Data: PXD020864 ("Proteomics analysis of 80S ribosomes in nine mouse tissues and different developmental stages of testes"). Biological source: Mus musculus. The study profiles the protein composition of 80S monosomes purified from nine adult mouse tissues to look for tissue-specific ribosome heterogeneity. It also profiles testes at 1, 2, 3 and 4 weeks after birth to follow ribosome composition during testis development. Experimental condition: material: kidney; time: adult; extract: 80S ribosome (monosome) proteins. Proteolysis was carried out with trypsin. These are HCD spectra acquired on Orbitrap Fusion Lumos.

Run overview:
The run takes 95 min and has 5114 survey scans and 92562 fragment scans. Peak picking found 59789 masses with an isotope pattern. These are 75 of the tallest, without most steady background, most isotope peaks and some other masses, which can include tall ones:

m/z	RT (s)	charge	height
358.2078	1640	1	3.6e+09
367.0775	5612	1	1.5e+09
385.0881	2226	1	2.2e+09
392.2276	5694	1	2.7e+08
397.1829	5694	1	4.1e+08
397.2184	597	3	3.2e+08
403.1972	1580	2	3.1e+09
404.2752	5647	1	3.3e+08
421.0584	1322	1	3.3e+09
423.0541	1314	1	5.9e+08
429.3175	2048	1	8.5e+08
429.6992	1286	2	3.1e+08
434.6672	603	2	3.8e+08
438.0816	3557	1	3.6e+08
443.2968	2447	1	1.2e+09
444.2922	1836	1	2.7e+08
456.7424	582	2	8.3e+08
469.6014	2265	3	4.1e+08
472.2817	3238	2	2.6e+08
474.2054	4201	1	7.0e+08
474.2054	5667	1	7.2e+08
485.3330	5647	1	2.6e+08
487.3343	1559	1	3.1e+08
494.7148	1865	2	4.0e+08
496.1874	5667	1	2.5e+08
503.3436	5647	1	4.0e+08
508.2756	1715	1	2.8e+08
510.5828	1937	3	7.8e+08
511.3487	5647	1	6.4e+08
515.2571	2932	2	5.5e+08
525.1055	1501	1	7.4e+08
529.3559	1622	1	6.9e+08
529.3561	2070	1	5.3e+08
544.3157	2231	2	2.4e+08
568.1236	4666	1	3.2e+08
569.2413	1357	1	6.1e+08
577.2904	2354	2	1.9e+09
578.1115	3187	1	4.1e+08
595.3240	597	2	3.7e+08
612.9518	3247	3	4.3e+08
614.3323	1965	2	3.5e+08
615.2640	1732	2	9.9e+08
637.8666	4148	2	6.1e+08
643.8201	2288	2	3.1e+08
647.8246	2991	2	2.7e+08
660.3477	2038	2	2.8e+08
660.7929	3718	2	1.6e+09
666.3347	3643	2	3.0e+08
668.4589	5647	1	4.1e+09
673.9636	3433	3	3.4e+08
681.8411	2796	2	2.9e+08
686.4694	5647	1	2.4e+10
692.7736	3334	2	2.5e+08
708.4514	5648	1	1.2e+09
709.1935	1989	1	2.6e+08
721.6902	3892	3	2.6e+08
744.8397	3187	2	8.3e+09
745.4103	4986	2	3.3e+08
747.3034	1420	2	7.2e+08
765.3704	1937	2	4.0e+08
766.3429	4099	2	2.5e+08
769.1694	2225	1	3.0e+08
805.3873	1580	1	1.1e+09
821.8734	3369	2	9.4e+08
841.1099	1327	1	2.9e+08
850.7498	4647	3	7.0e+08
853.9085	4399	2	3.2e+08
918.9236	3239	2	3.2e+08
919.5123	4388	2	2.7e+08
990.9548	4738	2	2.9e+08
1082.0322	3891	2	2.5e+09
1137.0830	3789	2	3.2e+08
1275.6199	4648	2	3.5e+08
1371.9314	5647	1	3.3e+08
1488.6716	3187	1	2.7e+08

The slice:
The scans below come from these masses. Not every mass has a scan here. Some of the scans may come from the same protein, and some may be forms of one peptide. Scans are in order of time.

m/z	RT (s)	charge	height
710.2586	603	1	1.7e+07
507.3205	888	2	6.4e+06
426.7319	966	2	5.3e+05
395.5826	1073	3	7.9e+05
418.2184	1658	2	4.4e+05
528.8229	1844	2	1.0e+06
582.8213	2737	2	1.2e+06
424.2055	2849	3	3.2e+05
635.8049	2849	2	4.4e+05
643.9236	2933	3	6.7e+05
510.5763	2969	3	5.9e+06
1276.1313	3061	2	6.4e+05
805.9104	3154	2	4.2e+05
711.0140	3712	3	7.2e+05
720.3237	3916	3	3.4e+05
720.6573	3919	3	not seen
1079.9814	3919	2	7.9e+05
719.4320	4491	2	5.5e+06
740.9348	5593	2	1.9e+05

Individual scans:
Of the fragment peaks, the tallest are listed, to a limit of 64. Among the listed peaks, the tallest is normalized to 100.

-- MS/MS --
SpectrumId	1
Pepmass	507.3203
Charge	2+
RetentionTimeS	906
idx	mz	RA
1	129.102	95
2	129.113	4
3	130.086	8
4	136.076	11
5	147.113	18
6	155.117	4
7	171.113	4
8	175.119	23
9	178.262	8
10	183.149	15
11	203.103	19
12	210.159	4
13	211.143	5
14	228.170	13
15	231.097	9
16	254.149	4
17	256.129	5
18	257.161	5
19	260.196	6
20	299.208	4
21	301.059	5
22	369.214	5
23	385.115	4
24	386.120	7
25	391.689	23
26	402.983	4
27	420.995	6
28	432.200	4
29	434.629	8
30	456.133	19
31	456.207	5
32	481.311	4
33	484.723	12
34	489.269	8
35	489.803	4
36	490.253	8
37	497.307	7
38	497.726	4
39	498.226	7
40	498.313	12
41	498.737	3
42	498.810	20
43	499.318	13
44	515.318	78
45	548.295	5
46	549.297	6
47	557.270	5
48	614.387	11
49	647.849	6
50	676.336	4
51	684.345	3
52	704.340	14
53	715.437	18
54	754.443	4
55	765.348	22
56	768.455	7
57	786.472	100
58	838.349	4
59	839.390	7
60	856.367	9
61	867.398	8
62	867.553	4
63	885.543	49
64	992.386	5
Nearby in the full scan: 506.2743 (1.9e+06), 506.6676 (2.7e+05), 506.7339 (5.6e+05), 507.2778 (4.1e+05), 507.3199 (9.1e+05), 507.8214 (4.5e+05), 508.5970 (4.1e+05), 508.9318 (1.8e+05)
Top candidate: KVATVPGTLK
Probability: 99%
Protein: Large ribosomal subunit protein uL30 (Rpl7, P14148)
Labelled peaks: y8 786.472 | y1-18 129.102 | y5 515.318 | y9 885.543 | prec-17(2+) 498.810 | y1 147.113 | y7 715.437 | b2 228.170 | b5 499.318 | prec-18(2+) 498.313 | y6 614.387 | y1-17 130.086 | y8-18 768.455 | y5-18 497.307 | y2 260.196 | b2-17 211.143 | internal PGT 256.129 | b8-17(2+) 369.214 | internal VPG 254.149 | b3 299.208 | b2-18 210.159 | internal VA 171.113 | b5-18 481.311 | b8 754.443

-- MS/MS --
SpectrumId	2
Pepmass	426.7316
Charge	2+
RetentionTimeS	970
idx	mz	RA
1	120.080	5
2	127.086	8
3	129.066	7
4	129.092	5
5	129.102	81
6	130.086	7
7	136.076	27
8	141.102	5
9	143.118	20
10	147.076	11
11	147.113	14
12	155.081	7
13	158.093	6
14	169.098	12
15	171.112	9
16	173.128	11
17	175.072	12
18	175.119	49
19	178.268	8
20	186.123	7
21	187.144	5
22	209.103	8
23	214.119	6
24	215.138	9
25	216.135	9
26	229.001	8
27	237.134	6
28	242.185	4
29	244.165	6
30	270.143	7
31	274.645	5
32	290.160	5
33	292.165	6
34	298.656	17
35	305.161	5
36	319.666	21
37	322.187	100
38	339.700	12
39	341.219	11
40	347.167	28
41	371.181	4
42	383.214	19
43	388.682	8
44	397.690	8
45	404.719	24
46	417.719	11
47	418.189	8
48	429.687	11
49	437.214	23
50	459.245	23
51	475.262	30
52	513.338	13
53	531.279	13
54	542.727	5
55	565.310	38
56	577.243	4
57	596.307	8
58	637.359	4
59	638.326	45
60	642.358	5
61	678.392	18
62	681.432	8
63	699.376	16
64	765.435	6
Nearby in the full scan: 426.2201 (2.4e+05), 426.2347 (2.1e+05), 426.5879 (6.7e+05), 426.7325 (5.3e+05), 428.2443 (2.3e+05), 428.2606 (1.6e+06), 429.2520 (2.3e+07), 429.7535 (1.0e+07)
Top candidate: SSLKDFR
Probability: 99%
Protein: Amino acid transporter heavy chain SLC3A1 (Slc3a1, Q91WV7)
Labelled peaks: y2 322.187 | y1 175.119 | y4 565.310 | y3 437.214 | y6(2+) 383.214 | y5 678.392 | b5 531.279 | y5(2+) 339.700 | b2 175.072 | a2 147.076 | b3-18 270.143 | y1-17 158.093 | y6 765.435 | y4-17(2+) 274.645 | y2-17 305.161 | immonium F 120.080

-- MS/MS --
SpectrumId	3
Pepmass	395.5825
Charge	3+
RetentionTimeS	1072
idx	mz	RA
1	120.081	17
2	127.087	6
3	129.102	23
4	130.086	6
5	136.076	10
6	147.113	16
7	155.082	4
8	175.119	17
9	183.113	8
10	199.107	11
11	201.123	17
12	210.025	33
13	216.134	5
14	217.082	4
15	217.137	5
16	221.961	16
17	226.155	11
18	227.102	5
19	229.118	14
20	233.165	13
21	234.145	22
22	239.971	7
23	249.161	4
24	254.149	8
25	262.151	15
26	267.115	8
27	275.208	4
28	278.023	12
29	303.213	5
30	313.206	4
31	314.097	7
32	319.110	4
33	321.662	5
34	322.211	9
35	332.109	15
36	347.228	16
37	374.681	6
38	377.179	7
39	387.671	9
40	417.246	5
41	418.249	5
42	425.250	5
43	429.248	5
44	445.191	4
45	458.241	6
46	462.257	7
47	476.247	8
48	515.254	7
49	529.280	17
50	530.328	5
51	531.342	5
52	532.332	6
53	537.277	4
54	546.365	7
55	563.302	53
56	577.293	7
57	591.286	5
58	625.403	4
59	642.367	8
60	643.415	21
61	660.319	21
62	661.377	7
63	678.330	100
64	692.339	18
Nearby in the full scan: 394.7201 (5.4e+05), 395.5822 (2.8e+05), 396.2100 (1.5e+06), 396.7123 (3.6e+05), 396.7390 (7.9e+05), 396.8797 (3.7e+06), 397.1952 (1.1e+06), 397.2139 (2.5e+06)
Top candidate: K(+43.01)VATVPGTLKK
Probability: 30%
Other candidates: (+43.01)-KVATVPGTLKK, 10%
These differ only in where the modification sits.
Protein: Large ribosomal subunit protein uL30 (Rpl7, P14148), if the peptide is right
Labelled peaks, assuming the first: y1-18 129.102 | y6 643.415 | y1 147.113 | y6(2+) 322.211 | b2-17 254.149 | y5 546.365 | b2-18(2+) 127.087 | y1-17 130.086 | b4-18 425.250 | y2 275.208 | y6-18(2+) 313.206 | y6-18 625.403

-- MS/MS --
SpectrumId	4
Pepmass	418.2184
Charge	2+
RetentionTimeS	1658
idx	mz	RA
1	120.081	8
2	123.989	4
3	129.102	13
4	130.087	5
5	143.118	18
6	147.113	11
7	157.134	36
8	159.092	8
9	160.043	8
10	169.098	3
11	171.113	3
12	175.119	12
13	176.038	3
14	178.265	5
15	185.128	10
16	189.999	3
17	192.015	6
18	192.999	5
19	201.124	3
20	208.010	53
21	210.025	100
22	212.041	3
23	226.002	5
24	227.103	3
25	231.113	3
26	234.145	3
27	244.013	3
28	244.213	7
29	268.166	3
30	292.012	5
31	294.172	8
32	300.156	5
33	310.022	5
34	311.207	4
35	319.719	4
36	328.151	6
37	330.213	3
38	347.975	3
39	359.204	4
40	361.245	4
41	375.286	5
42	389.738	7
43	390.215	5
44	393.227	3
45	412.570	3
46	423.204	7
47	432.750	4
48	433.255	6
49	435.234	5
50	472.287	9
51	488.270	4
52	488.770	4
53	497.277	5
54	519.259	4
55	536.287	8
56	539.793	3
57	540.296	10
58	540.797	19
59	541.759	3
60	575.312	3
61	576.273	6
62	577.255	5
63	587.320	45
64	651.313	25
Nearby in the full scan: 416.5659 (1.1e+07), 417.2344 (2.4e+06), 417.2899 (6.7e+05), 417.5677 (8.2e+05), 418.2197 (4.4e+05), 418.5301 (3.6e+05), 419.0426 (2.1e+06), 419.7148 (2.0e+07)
Top candidate: ALDLTM(+15.99)R
Probability: 60%
Protein: Cytochrome b-c1 complex subunit 7 (Uqcrb, Q9D855), if the peptide is right
Labelled peaks: y5-64 587.320 | a2 157.134 | y5 651.313 | y1 175.119 | b2 185.128 | y4-64 472.287 | y4 536.287 | y3 423.204 | b3 300.156 | y3-64 359.204 | y4-17 519.259

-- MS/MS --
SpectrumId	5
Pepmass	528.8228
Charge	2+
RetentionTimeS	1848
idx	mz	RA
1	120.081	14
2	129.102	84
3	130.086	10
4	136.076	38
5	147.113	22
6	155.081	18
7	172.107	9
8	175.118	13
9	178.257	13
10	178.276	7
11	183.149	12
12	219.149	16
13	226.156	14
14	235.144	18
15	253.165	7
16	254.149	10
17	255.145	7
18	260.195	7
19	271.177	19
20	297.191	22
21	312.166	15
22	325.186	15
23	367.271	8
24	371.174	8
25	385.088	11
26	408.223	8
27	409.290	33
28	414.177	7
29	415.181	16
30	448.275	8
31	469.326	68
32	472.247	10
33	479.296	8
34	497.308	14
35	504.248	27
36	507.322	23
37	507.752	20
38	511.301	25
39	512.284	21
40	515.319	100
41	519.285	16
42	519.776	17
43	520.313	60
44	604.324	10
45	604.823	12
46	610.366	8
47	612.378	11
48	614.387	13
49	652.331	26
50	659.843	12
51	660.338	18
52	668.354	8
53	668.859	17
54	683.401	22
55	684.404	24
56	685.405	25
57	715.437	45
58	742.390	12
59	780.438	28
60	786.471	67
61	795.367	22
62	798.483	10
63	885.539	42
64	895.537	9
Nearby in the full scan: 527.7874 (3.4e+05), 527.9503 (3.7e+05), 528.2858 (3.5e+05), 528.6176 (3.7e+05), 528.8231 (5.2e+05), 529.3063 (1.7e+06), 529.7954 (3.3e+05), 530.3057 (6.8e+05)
Relative to scan 1, this peptide measures about 43.01 Da heavier. The peaks in common include that scan's y1, y2, y5, y6, y7, y8 and y9. Shifted by that mass: that scan's b2 to 271.177.
Top candidate: (+43.01)-KVATVPGTLK
Probability: 80%
Other candidates: K(+43.01)VATVPGTLK, 10%
These differ only in where the modification sits.
Protein: Large ribosomal subunit protein uL30 (Rpl7, P14148)
Labelled peaks, assuming the first: y5 515.319 | y1-18 129.102 | y8 786.471 | prec-17(2+) 520.313 | y7 715.437 | y9 885.539 | y1 147.113 | b2 271.177 | b3-17 325.186 | y5-18 497.308 | y6 614.387 | y1-17 130.086 | b2-17 254.149 | b1 172.107 | b2-18 253.165 | y2 260.195

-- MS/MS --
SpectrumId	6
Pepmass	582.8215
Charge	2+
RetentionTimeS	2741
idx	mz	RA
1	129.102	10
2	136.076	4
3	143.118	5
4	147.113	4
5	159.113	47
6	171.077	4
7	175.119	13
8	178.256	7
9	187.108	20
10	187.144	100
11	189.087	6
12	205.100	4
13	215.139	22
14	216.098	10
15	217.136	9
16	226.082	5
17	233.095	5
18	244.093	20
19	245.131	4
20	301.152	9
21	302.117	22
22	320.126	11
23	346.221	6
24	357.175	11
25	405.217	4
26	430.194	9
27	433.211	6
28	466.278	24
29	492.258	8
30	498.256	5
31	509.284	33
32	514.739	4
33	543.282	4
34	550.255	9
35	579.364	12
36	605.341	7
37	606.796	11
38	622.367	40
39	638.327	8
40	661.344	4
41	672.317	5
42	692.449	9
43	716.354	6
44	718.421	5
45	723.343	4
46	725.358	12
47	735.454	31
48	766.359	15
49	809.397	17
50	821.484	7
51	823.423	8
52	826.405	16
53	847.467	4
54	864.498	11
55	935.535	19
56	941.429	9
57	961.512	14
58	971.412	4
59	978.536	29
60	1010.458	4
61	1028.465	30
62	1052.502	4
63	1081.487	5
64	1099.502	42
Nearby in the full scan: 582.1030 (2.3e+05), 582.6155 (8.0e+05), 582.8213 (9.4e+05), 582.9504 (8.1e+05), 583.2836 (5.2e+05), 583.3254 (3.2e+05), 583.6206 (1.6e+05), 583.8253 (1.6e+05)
Top candidate: SVNELIYK(+43.01)R
Probability: 90%
Protein: Large ribosomal subunit protein uL30 (Rpl7, P14148)
Labelled peaks: a2 159.113 | y4 622.367 | y3 509.284 | y5 735.454 | y7 978.536 | b2 187.108 | y7-17 961.512 | y1 175.119 | internal NEL 357.175 | y6 864.498 | b4 430.194 | b3 301.152 | y3-17 492.258 | y4-17 605.341 | y2 346.221 | y5-17 718.421 | immonium Y 136.076 | y6-17 847.467 | b5 543.282

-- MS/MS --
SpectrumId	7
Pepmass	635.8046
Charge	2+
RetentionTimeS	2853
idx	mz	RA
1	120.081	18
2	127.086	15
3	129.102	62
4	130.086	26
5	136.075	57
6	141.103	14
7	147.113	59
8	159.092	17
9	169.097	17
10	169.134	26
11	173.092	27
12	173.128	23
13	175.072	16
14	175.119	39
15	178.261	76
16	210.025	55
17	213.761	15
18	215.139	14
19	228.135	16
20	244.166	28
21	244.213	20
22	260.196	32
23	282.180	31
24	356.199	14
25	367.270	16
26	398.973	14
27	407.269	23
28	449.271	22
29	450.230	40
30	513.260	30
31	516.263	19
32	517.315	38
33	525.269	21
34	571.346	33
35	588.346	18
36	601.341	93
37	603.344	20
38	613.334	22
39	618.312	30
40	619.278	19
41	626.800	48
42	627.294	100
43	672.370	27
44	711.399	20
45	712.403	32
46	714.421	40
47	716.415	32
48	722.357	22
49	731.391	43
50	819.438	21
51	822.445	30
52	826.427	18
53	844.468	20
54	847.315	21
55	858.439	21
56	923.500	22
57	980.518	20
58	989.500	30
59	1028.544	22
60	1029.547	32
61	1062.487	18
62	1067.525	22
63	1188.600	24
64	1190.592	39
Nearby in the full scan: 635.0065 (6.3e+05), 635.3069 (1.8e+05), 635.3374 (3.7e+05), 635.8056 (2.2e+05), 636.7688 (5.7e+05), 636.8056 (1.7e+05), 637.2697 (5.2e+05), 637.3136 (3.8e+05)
Top candidate: QC(+57.02)YFHQFLK
Probability: 95%
Protein: Amino acid transporter heavy chain SLC3A1 (Slc3a1, Q91WV7)
Labelled peaks: prec-17(2+) 627.294 | y1-18 129.102 | y1 147.113 | immonium Y 136.075 | prec-18(2+) 626.800 | y4-18 517.315 | y2 260.196 | y5 672.370 | y1-17 130.086 | y3 407.269 | y6 819.438 | b6-17 847.315 | immonium F 120.081
Apparently also in the isolation window: VRPC(+57.02)VVYGGAEIGQQIR/3 at m/z 634.67, with y1 175.119 | b4 513.260 | y5 601.341 | b6 711.399 | y6 714.421 | y10 1028.544

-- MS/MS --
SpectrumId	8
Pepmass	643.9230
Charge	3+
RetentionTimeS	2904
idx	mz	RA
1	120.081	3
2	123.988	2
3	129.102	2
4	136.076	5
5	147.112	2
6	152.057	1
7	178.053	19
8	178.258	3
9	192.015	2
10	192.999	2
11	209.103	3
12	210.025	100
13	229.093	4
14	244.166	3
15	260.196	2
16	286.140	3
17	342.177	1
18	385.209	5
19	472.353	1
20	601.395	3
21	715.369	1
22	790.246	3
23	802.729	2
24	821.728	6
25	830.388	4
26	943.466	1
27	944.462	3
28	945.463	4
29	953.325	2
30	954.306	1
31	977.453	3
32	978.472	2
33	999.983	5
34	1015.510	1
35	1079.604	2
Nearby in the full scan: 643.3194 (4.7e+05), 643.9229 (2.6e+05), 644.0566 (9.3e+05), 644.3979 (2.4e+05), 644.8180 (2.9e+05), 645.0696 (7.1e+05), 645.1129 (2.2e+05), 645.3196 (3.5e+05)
Top candidate: C(+57.02)MHGGSC(+57.02)YFDENDLPK
Probability: 90%
Protein: Low-density lipoprotein receptor-related protein 2 (Lrp2, A2ARV4)
Labelled peaks: immonium Y 136.076 | y7 830.388 | y2 244.166 | immonium F 120.081 | b7 790.246 | y8 977.453 | y1-18 129.102 | b8 953.325 | y1 147.112 | y6 715.369

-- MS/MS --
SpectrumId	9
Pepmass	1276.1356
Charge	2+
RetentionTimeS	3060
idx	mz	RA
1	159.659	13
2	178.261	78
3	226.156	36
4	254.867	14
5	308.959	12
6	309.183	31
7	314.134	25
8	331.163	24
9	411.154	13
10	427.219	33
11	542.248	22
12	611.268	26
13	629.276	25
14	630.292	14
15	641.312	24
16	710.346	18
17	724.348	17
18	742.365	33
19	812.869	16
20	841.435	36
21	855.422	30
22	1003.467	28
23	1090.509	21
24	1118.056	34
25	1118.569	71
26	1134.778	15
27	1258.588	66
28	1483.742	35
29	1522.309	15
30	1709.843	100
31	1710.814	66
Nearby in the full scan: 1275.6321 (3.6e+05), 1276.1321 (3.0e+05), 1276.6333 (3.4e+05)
Top candidate: SIDPSEIVPEPKPASPGADETQGTK at M+1
Probability: 90%
Protein: Low-density lipoprotein receptor-related protein 2 (Lrp2, A2ARV4)
Labelled peaks: y17 1709.843 | y13 1258.588 | b8 841.435 | internal PK 226.156 | y15 1483.742 | y22(2+) 1118.056 | b7 742.365 | internal PSEI 427.219 | y17(2+) 855.422 | y10 1003.467 | b6-18 611.268 | internal PSE 314.134 | b6 629.276 | y11 1090.509 | b7-18 724.348

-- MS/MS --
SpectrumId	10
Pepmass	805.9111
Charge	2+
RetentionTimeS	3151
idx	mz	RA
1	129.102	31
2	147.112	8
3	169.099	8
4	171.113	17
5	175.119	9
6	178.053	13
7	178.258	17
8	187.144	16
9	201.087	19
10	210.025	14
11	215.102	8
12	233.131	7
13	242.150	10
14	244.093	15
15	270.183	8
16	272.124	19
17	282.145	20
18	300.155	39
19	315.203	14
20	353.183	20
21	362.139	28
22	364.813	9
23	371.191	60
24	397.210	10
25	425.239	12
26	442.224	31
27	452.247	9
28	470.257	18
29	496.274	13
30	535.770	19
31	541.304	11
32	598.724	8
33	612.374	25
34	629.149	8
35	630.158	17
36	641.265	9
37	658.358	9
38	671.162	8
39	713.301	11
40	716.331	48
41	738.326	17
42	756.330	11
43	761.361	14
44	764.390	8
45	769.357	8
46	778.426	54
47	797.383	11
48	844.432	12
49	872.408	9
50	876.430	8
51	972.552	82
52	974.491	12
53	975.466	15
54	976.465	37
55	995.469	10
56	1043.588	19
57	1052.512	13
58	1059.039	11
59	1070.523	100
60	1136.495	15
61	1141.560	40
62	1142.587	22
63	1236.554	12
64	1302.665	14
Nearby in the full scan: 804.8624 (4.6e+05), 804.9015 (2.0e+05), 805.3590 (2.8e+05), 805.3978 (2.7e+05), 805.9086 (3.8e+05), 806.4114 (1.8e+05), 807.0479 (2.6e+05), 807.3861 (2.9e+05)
Top candidate: EAVAVAPPPS(+79.97)PSLPAK
Probability: 95%
Protein: Low-density lipoprotein receptor-related protein 2 (Lrp2, A2ARV4)
Labelled peaks: y10 1070.523 | y10-98 972.552 | b4 371.191 | y11 1141.560 | b3 300.155 | y1-18 129.102 | y6 612.374 | b4-18 353.183 | b3-18 282.145 | b2 201.087 | y11-98 1043.588 | y10(2+) 535.770 | b5 470.257 | internal AV 171.113 | y7-18 761.361 | y3 315.203 | y10-18 1052.512 | b6 541.304 | internal AVA 242.150 | b5-18 452.247 | y8 876.430 | internal VAV 270.183 | y1 147.112 | internal AP 169.099

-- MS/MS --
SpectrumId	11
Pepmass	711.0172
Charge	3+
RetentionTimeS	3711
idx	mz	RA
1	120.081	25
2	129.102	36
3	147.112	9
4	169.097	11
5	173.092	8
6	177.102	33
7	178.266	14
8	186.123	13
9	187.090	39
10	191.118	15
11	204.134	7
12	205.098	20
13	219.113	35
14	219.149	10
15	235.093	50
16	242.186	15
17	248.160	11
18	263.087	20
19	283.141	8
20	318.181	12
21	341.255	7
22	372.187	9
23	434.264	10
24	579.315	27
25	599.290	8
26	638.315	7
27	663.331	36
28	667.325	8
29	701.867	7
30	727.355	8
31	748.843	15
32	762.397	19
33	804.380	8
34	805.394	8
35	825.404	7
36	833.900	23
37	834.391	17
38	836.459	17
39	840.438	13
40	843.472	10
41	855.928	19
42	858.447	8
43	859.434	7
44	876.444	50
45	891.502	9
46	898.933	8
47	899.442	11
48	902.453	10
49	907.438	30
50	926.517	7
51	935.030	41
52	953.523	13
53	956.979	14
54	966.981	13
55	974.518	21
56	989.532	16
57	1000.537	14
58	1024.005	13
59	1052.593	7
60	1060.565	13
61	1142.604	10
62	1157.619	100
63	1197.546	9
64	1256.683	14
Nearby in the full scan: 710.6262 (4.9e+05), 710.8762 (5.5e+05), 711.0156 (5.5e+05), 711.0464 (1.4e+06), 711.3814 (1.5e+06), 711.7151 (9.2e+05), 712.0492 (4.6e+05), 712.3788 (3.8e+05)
Top candidate: FAVFGLGNKTYEHFNAMGK
Probability: 99%
Protein: NADPH--cytochrome P450 reductase (Por, P37040)
Labelled peaks: y1-18 129.102 | y11(2+) 663.331 | b2 219.113 | y16(2+) 907.438 | immonium F 120.081 | y15(2+) 833.900 | y13(2+) 748.843 | a2 191.118 | y17(2+) 956.979 | y2-18 186.123 | b3 318.181 | b16(2+)+i 899.442 | y1 147.112 | y10 1197.546 | y7 804.380 | y6 667.325 | b16(2+) 898.933 | y14(2+) 805.394 | y15-17(2+) 825.404 | y17(3+) 638.315 | y2 204.134
Apparently also in the isolation window: MMSNGILKVPAINVNDSVTK/3 at m/z 711.04, with y2 248.160 | b2 263.087 | y4 434.264 | y7 762.397 | y8 876.444 | b9 974.518 | y9 989.532 | y10 1060.565 | b11 1142.604 | y11 1157.619 | y12 1256.683

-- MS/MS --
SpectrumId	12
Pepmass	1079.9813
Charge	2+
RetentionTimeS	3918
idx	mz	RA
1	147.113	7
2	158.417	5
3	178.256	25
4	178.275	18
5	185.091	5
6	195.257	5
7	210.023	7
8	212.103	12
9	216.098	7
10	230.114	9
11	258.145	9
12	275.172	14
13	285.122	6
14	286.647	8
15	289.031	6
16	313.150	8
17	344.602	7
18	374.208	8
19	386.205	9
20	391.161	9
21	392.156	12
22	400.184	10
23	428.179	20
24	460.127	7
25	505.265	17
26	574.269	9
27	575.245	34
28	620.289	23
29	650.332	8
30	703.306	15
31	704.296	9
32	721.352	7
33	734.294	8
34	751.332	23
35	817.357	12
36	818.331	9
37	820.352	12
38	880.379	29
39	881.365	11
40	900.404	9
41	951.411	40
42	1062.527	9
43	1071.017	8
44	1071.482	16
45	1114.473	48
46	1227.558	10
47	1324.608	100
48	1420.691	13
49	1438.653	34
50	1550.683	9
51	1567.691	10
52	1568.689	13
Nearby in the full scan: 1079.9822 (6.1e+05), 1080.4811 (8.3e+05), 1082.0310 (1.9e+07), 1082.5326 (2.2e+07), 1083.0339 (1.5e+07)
Top candidate: QTTNFENPIYAEMDTEQK
Probability: 99%
Protein: Low-density lipoprotein receptor-related protein 2 (Lrp2, A2ARV4)
Labelled peaks: y11 1324.608 | y9 1114.473 | y8 951.411 | y12 1438.653 | b5-17 575.245 | y7 880.379 | y5 620.289 | y6 751.332 | b4-17 428.179 | y4 505.265 | prec-17(2+) 1071.482 | b6-18 703.306 | y2 275.172 | y13+i 1568.689 | b2-18 212.103 | y13 1567.691 | y10 1227.558 | b5-18 574.269 | y13-17 1550.683 | b7-17 818.331 | y3-18 386.205 | b2 230.114 | b6-17 704.296 | y2-17 258.145 | internal NFE 391.161 | b3-18 313.150 | internal PIY 374.208 | internal TN 216.098 | y1 147.113

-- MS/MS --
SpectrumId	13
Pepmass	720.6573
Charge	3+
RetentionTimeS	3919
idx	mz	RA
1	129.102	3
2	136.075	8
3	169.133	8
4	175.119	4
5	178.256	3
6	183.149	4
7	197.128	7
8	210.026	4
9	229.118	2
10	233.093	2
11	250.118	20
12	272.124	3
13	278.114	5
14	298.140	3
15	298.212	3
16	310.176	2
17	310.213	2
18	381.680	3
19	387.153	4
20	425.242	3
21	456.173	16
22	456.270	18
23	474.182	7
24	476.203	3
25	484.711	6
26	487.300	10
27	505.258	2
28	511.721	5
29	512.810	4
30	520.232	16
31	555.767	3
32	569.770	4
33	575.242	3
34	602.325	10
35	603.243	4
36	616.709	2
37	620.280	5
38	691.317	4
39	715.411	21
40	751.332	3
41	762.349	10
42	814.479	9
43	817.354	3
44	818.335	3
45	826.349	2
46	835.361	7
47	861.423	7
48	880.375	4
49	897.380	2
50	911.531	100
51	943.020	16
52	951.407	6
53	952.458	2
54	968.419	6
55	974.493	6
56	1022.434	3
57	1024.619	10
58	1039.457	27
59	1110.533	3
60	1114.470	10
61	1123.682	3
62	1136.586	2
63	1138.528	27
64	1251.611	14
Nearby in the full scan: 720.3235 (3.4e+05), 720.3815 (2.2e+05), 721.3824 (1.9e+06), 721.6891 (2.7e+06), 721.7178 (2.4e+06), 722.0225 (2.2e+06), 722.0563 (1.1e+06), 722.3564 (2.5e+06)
Top candidate: QTTNFENPIYAEMDTEQK at M+1
Probability: 90%
Protein: Low-density lipoprotein receptor-related protein 2 (Lrp2, A2ARV4)
Labelled peaks: y9 1114.470 | immonium Y 136.075 | b7 835.361 | y8 951.407 | y5 620.280 | y7 880.375 | b7-17 818.335 | y6 751.332 | b5-17 575.242 | y1-18 129.102 | b7-18 817.354 | y8(2+) 476.203 | y4 505.258

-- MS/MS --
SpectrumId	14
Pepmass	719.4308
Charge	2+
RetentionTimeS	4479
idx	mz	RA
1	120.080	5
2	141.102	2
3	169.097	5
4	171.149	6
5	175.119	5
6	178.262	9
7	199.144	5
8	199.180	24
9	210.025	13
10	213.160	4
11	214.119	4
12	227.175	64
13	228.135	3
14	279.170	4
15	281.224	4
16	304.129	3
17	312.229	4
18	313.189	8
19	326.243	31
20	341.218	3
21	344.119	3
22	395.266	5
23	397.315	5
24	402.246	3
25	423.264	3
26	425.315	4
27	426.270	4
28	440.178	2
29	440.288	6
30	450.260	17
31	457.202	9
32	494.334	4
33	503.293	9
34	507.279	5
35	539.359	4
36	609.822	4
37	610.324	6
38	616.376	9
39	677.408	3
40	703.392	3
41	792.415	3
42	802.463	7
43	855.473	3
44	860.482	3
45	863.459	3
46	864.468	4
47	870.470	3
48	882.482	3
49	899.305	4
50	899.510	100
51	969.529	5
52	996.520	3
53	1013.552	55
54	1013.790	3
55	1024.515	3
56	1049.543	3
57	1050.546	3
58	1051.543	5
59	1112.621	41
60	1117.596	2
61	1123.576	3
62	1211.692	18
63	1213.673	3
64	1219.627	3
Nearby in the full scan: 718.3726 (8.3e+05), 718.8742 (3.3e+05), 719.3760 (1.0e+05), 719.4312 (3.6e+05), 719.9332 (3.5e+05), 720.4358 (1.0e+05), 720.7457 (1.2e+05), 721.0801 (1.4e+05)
Top candidate: LLVVNPWLTQVR
Probability: 99%
Protein: Low-density lipoprotein receptor-related protein 2 (Lrp2, A2ARV4)
Labelled peaks: y7 899.510 | b2 227.175 | y8 1013.552 | y9 1112.621 | b3 326.243 | a2 199.180 | y10 1211.692 | y7(2+) 450.260 | y4 503.293 | y5 616.376 | internal VVN 313.189 | y6 802.463 | internal VV-28 171.149 | internal VV 199.144 | y1 175.119 | a4 397.315 | y8(2+) 507.279 | internal LVV 312.229 | internal VN 214.119 | b5 539.359 | internal LV 213.160 | b4 425.315 | internal LVVN 426.270 | y7-17 882.482 | y8-17 996.520 | y3 402.246 | internal QV 228.135

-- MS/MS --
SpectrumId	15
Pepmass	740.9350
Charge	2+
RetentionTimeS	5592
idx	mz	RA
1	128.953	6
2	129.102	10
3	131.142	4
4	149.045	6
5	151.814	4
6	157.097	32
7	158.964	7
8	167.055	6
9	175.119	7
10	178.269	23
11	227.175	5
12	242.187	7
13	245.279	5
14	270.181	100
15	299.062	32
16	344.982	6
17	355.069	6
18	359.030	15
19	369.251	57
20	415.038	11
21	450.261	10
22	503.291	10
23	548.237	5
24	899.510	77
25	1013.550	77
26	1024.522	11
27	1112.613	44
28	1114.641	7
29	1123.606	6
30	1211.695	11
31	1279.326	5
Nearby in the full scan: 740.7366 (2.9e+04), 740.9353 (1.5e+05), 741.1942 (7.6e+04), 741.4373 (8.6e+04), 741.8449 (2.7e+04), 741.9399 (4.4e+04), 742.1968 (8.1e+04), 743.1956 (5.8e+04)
Against scan 14, this peptide measures about 43.01 Da heavier. Recurring here: scan 14's y1, y4, y7, y7(2+), y8, y9 and y10. Shifted by that mass: that scan's b2 to 270.181, b3 to 369.251.
Top candidate: (+43.01)-LLVVNPWLTQVR
Probability: 85%
Protein: Low-density lipoprotein receptor-related protein 2 (Lrp2, A2ARV4)
Labelled peaks: b2 270.181 | y7 899.510 | y8 1013.550 | b3 369.251 | y9 1112.613 | b1 157.097 | y10 1211.695 | a1 129.102 | y4 503.291 | y7(2+) 450.261 | y1 175.119 | a2 242.187

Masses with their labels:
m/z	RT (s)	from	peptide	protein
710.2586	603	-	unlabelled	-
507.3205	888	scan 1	KVATVPGTLK	Rpl7
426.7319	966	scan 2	SSLKDFR	Slc3a1
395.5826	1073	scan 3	K(+43.01)VATVPGTLKK (only a guess)	Rpl7, if the peptide is right
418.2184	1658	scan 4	ALDLTM(+15.99)R (uncertain)	Uqcrb, if the peptide is right
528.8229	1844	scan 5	(+43.01)-KVATVPGTLK (site uncertain)	Rpl7
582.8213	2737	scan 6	SVNELIYK(+43.01)R	Rpl7
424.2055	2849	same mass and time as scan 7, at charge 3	QC(+57.02)YFHQFLK	Slc3a1
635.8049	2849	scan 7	QC(+57.02)YFHQFLK	Slc3a1
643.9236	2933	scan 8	C(+57.02)MHGGSC(+57.02)YFDENDLPK	Lrp2
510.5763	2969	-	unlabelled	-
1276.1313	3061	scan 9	SIDPSEIVPEPKPASPGADETQGTK at M+1	Lrp2
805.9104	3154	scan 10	EAVAVAPPPS(+79.97)PSLPAK	Lrp2
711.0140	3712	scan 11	FAVFGLGNKTYEHFNAMGK	Por
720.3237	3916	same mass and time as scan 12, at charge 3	QTTNFENPIYAEMDTEQK	Lrp2
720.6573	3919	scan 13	QTTNFENPIYAEMDTEQK at M+1	Lrp2
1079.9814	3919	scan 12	QTTNFENPIYAEMDTEQK	Lrp2
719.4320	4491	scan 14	LLVVNPWLTQVR	Lrp2
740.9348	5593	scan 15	(+43.01)-LLVVNPWLTQVR	Lrp2

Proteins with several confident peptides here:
- Scans 1, 5 and 6: 2 peptides of Large ribosomal subunit protein uL30 (Rpl7, P14148). These scans cover residues 10-19 and 171-179 of its 270 residues. Scan 3 may belong here too.
- Scans 2 and 7: 2 peptides of Amino acid transporter heavy chain SLC3A1 (Slc3a1, Q91WV7). These scans cover residues 167-173 and 271-279 of its 685 residues.
- Scans 8, 9, 10, 12, 13, 14 and 15: 5 peptides of Low-density lipoprotein receptor-related protein 2 (Lrp2, A2ARV4). These scans cover residues 4310-4321, 4385-4400, 4563-4587 and 4597-4630 of its 4660 residues.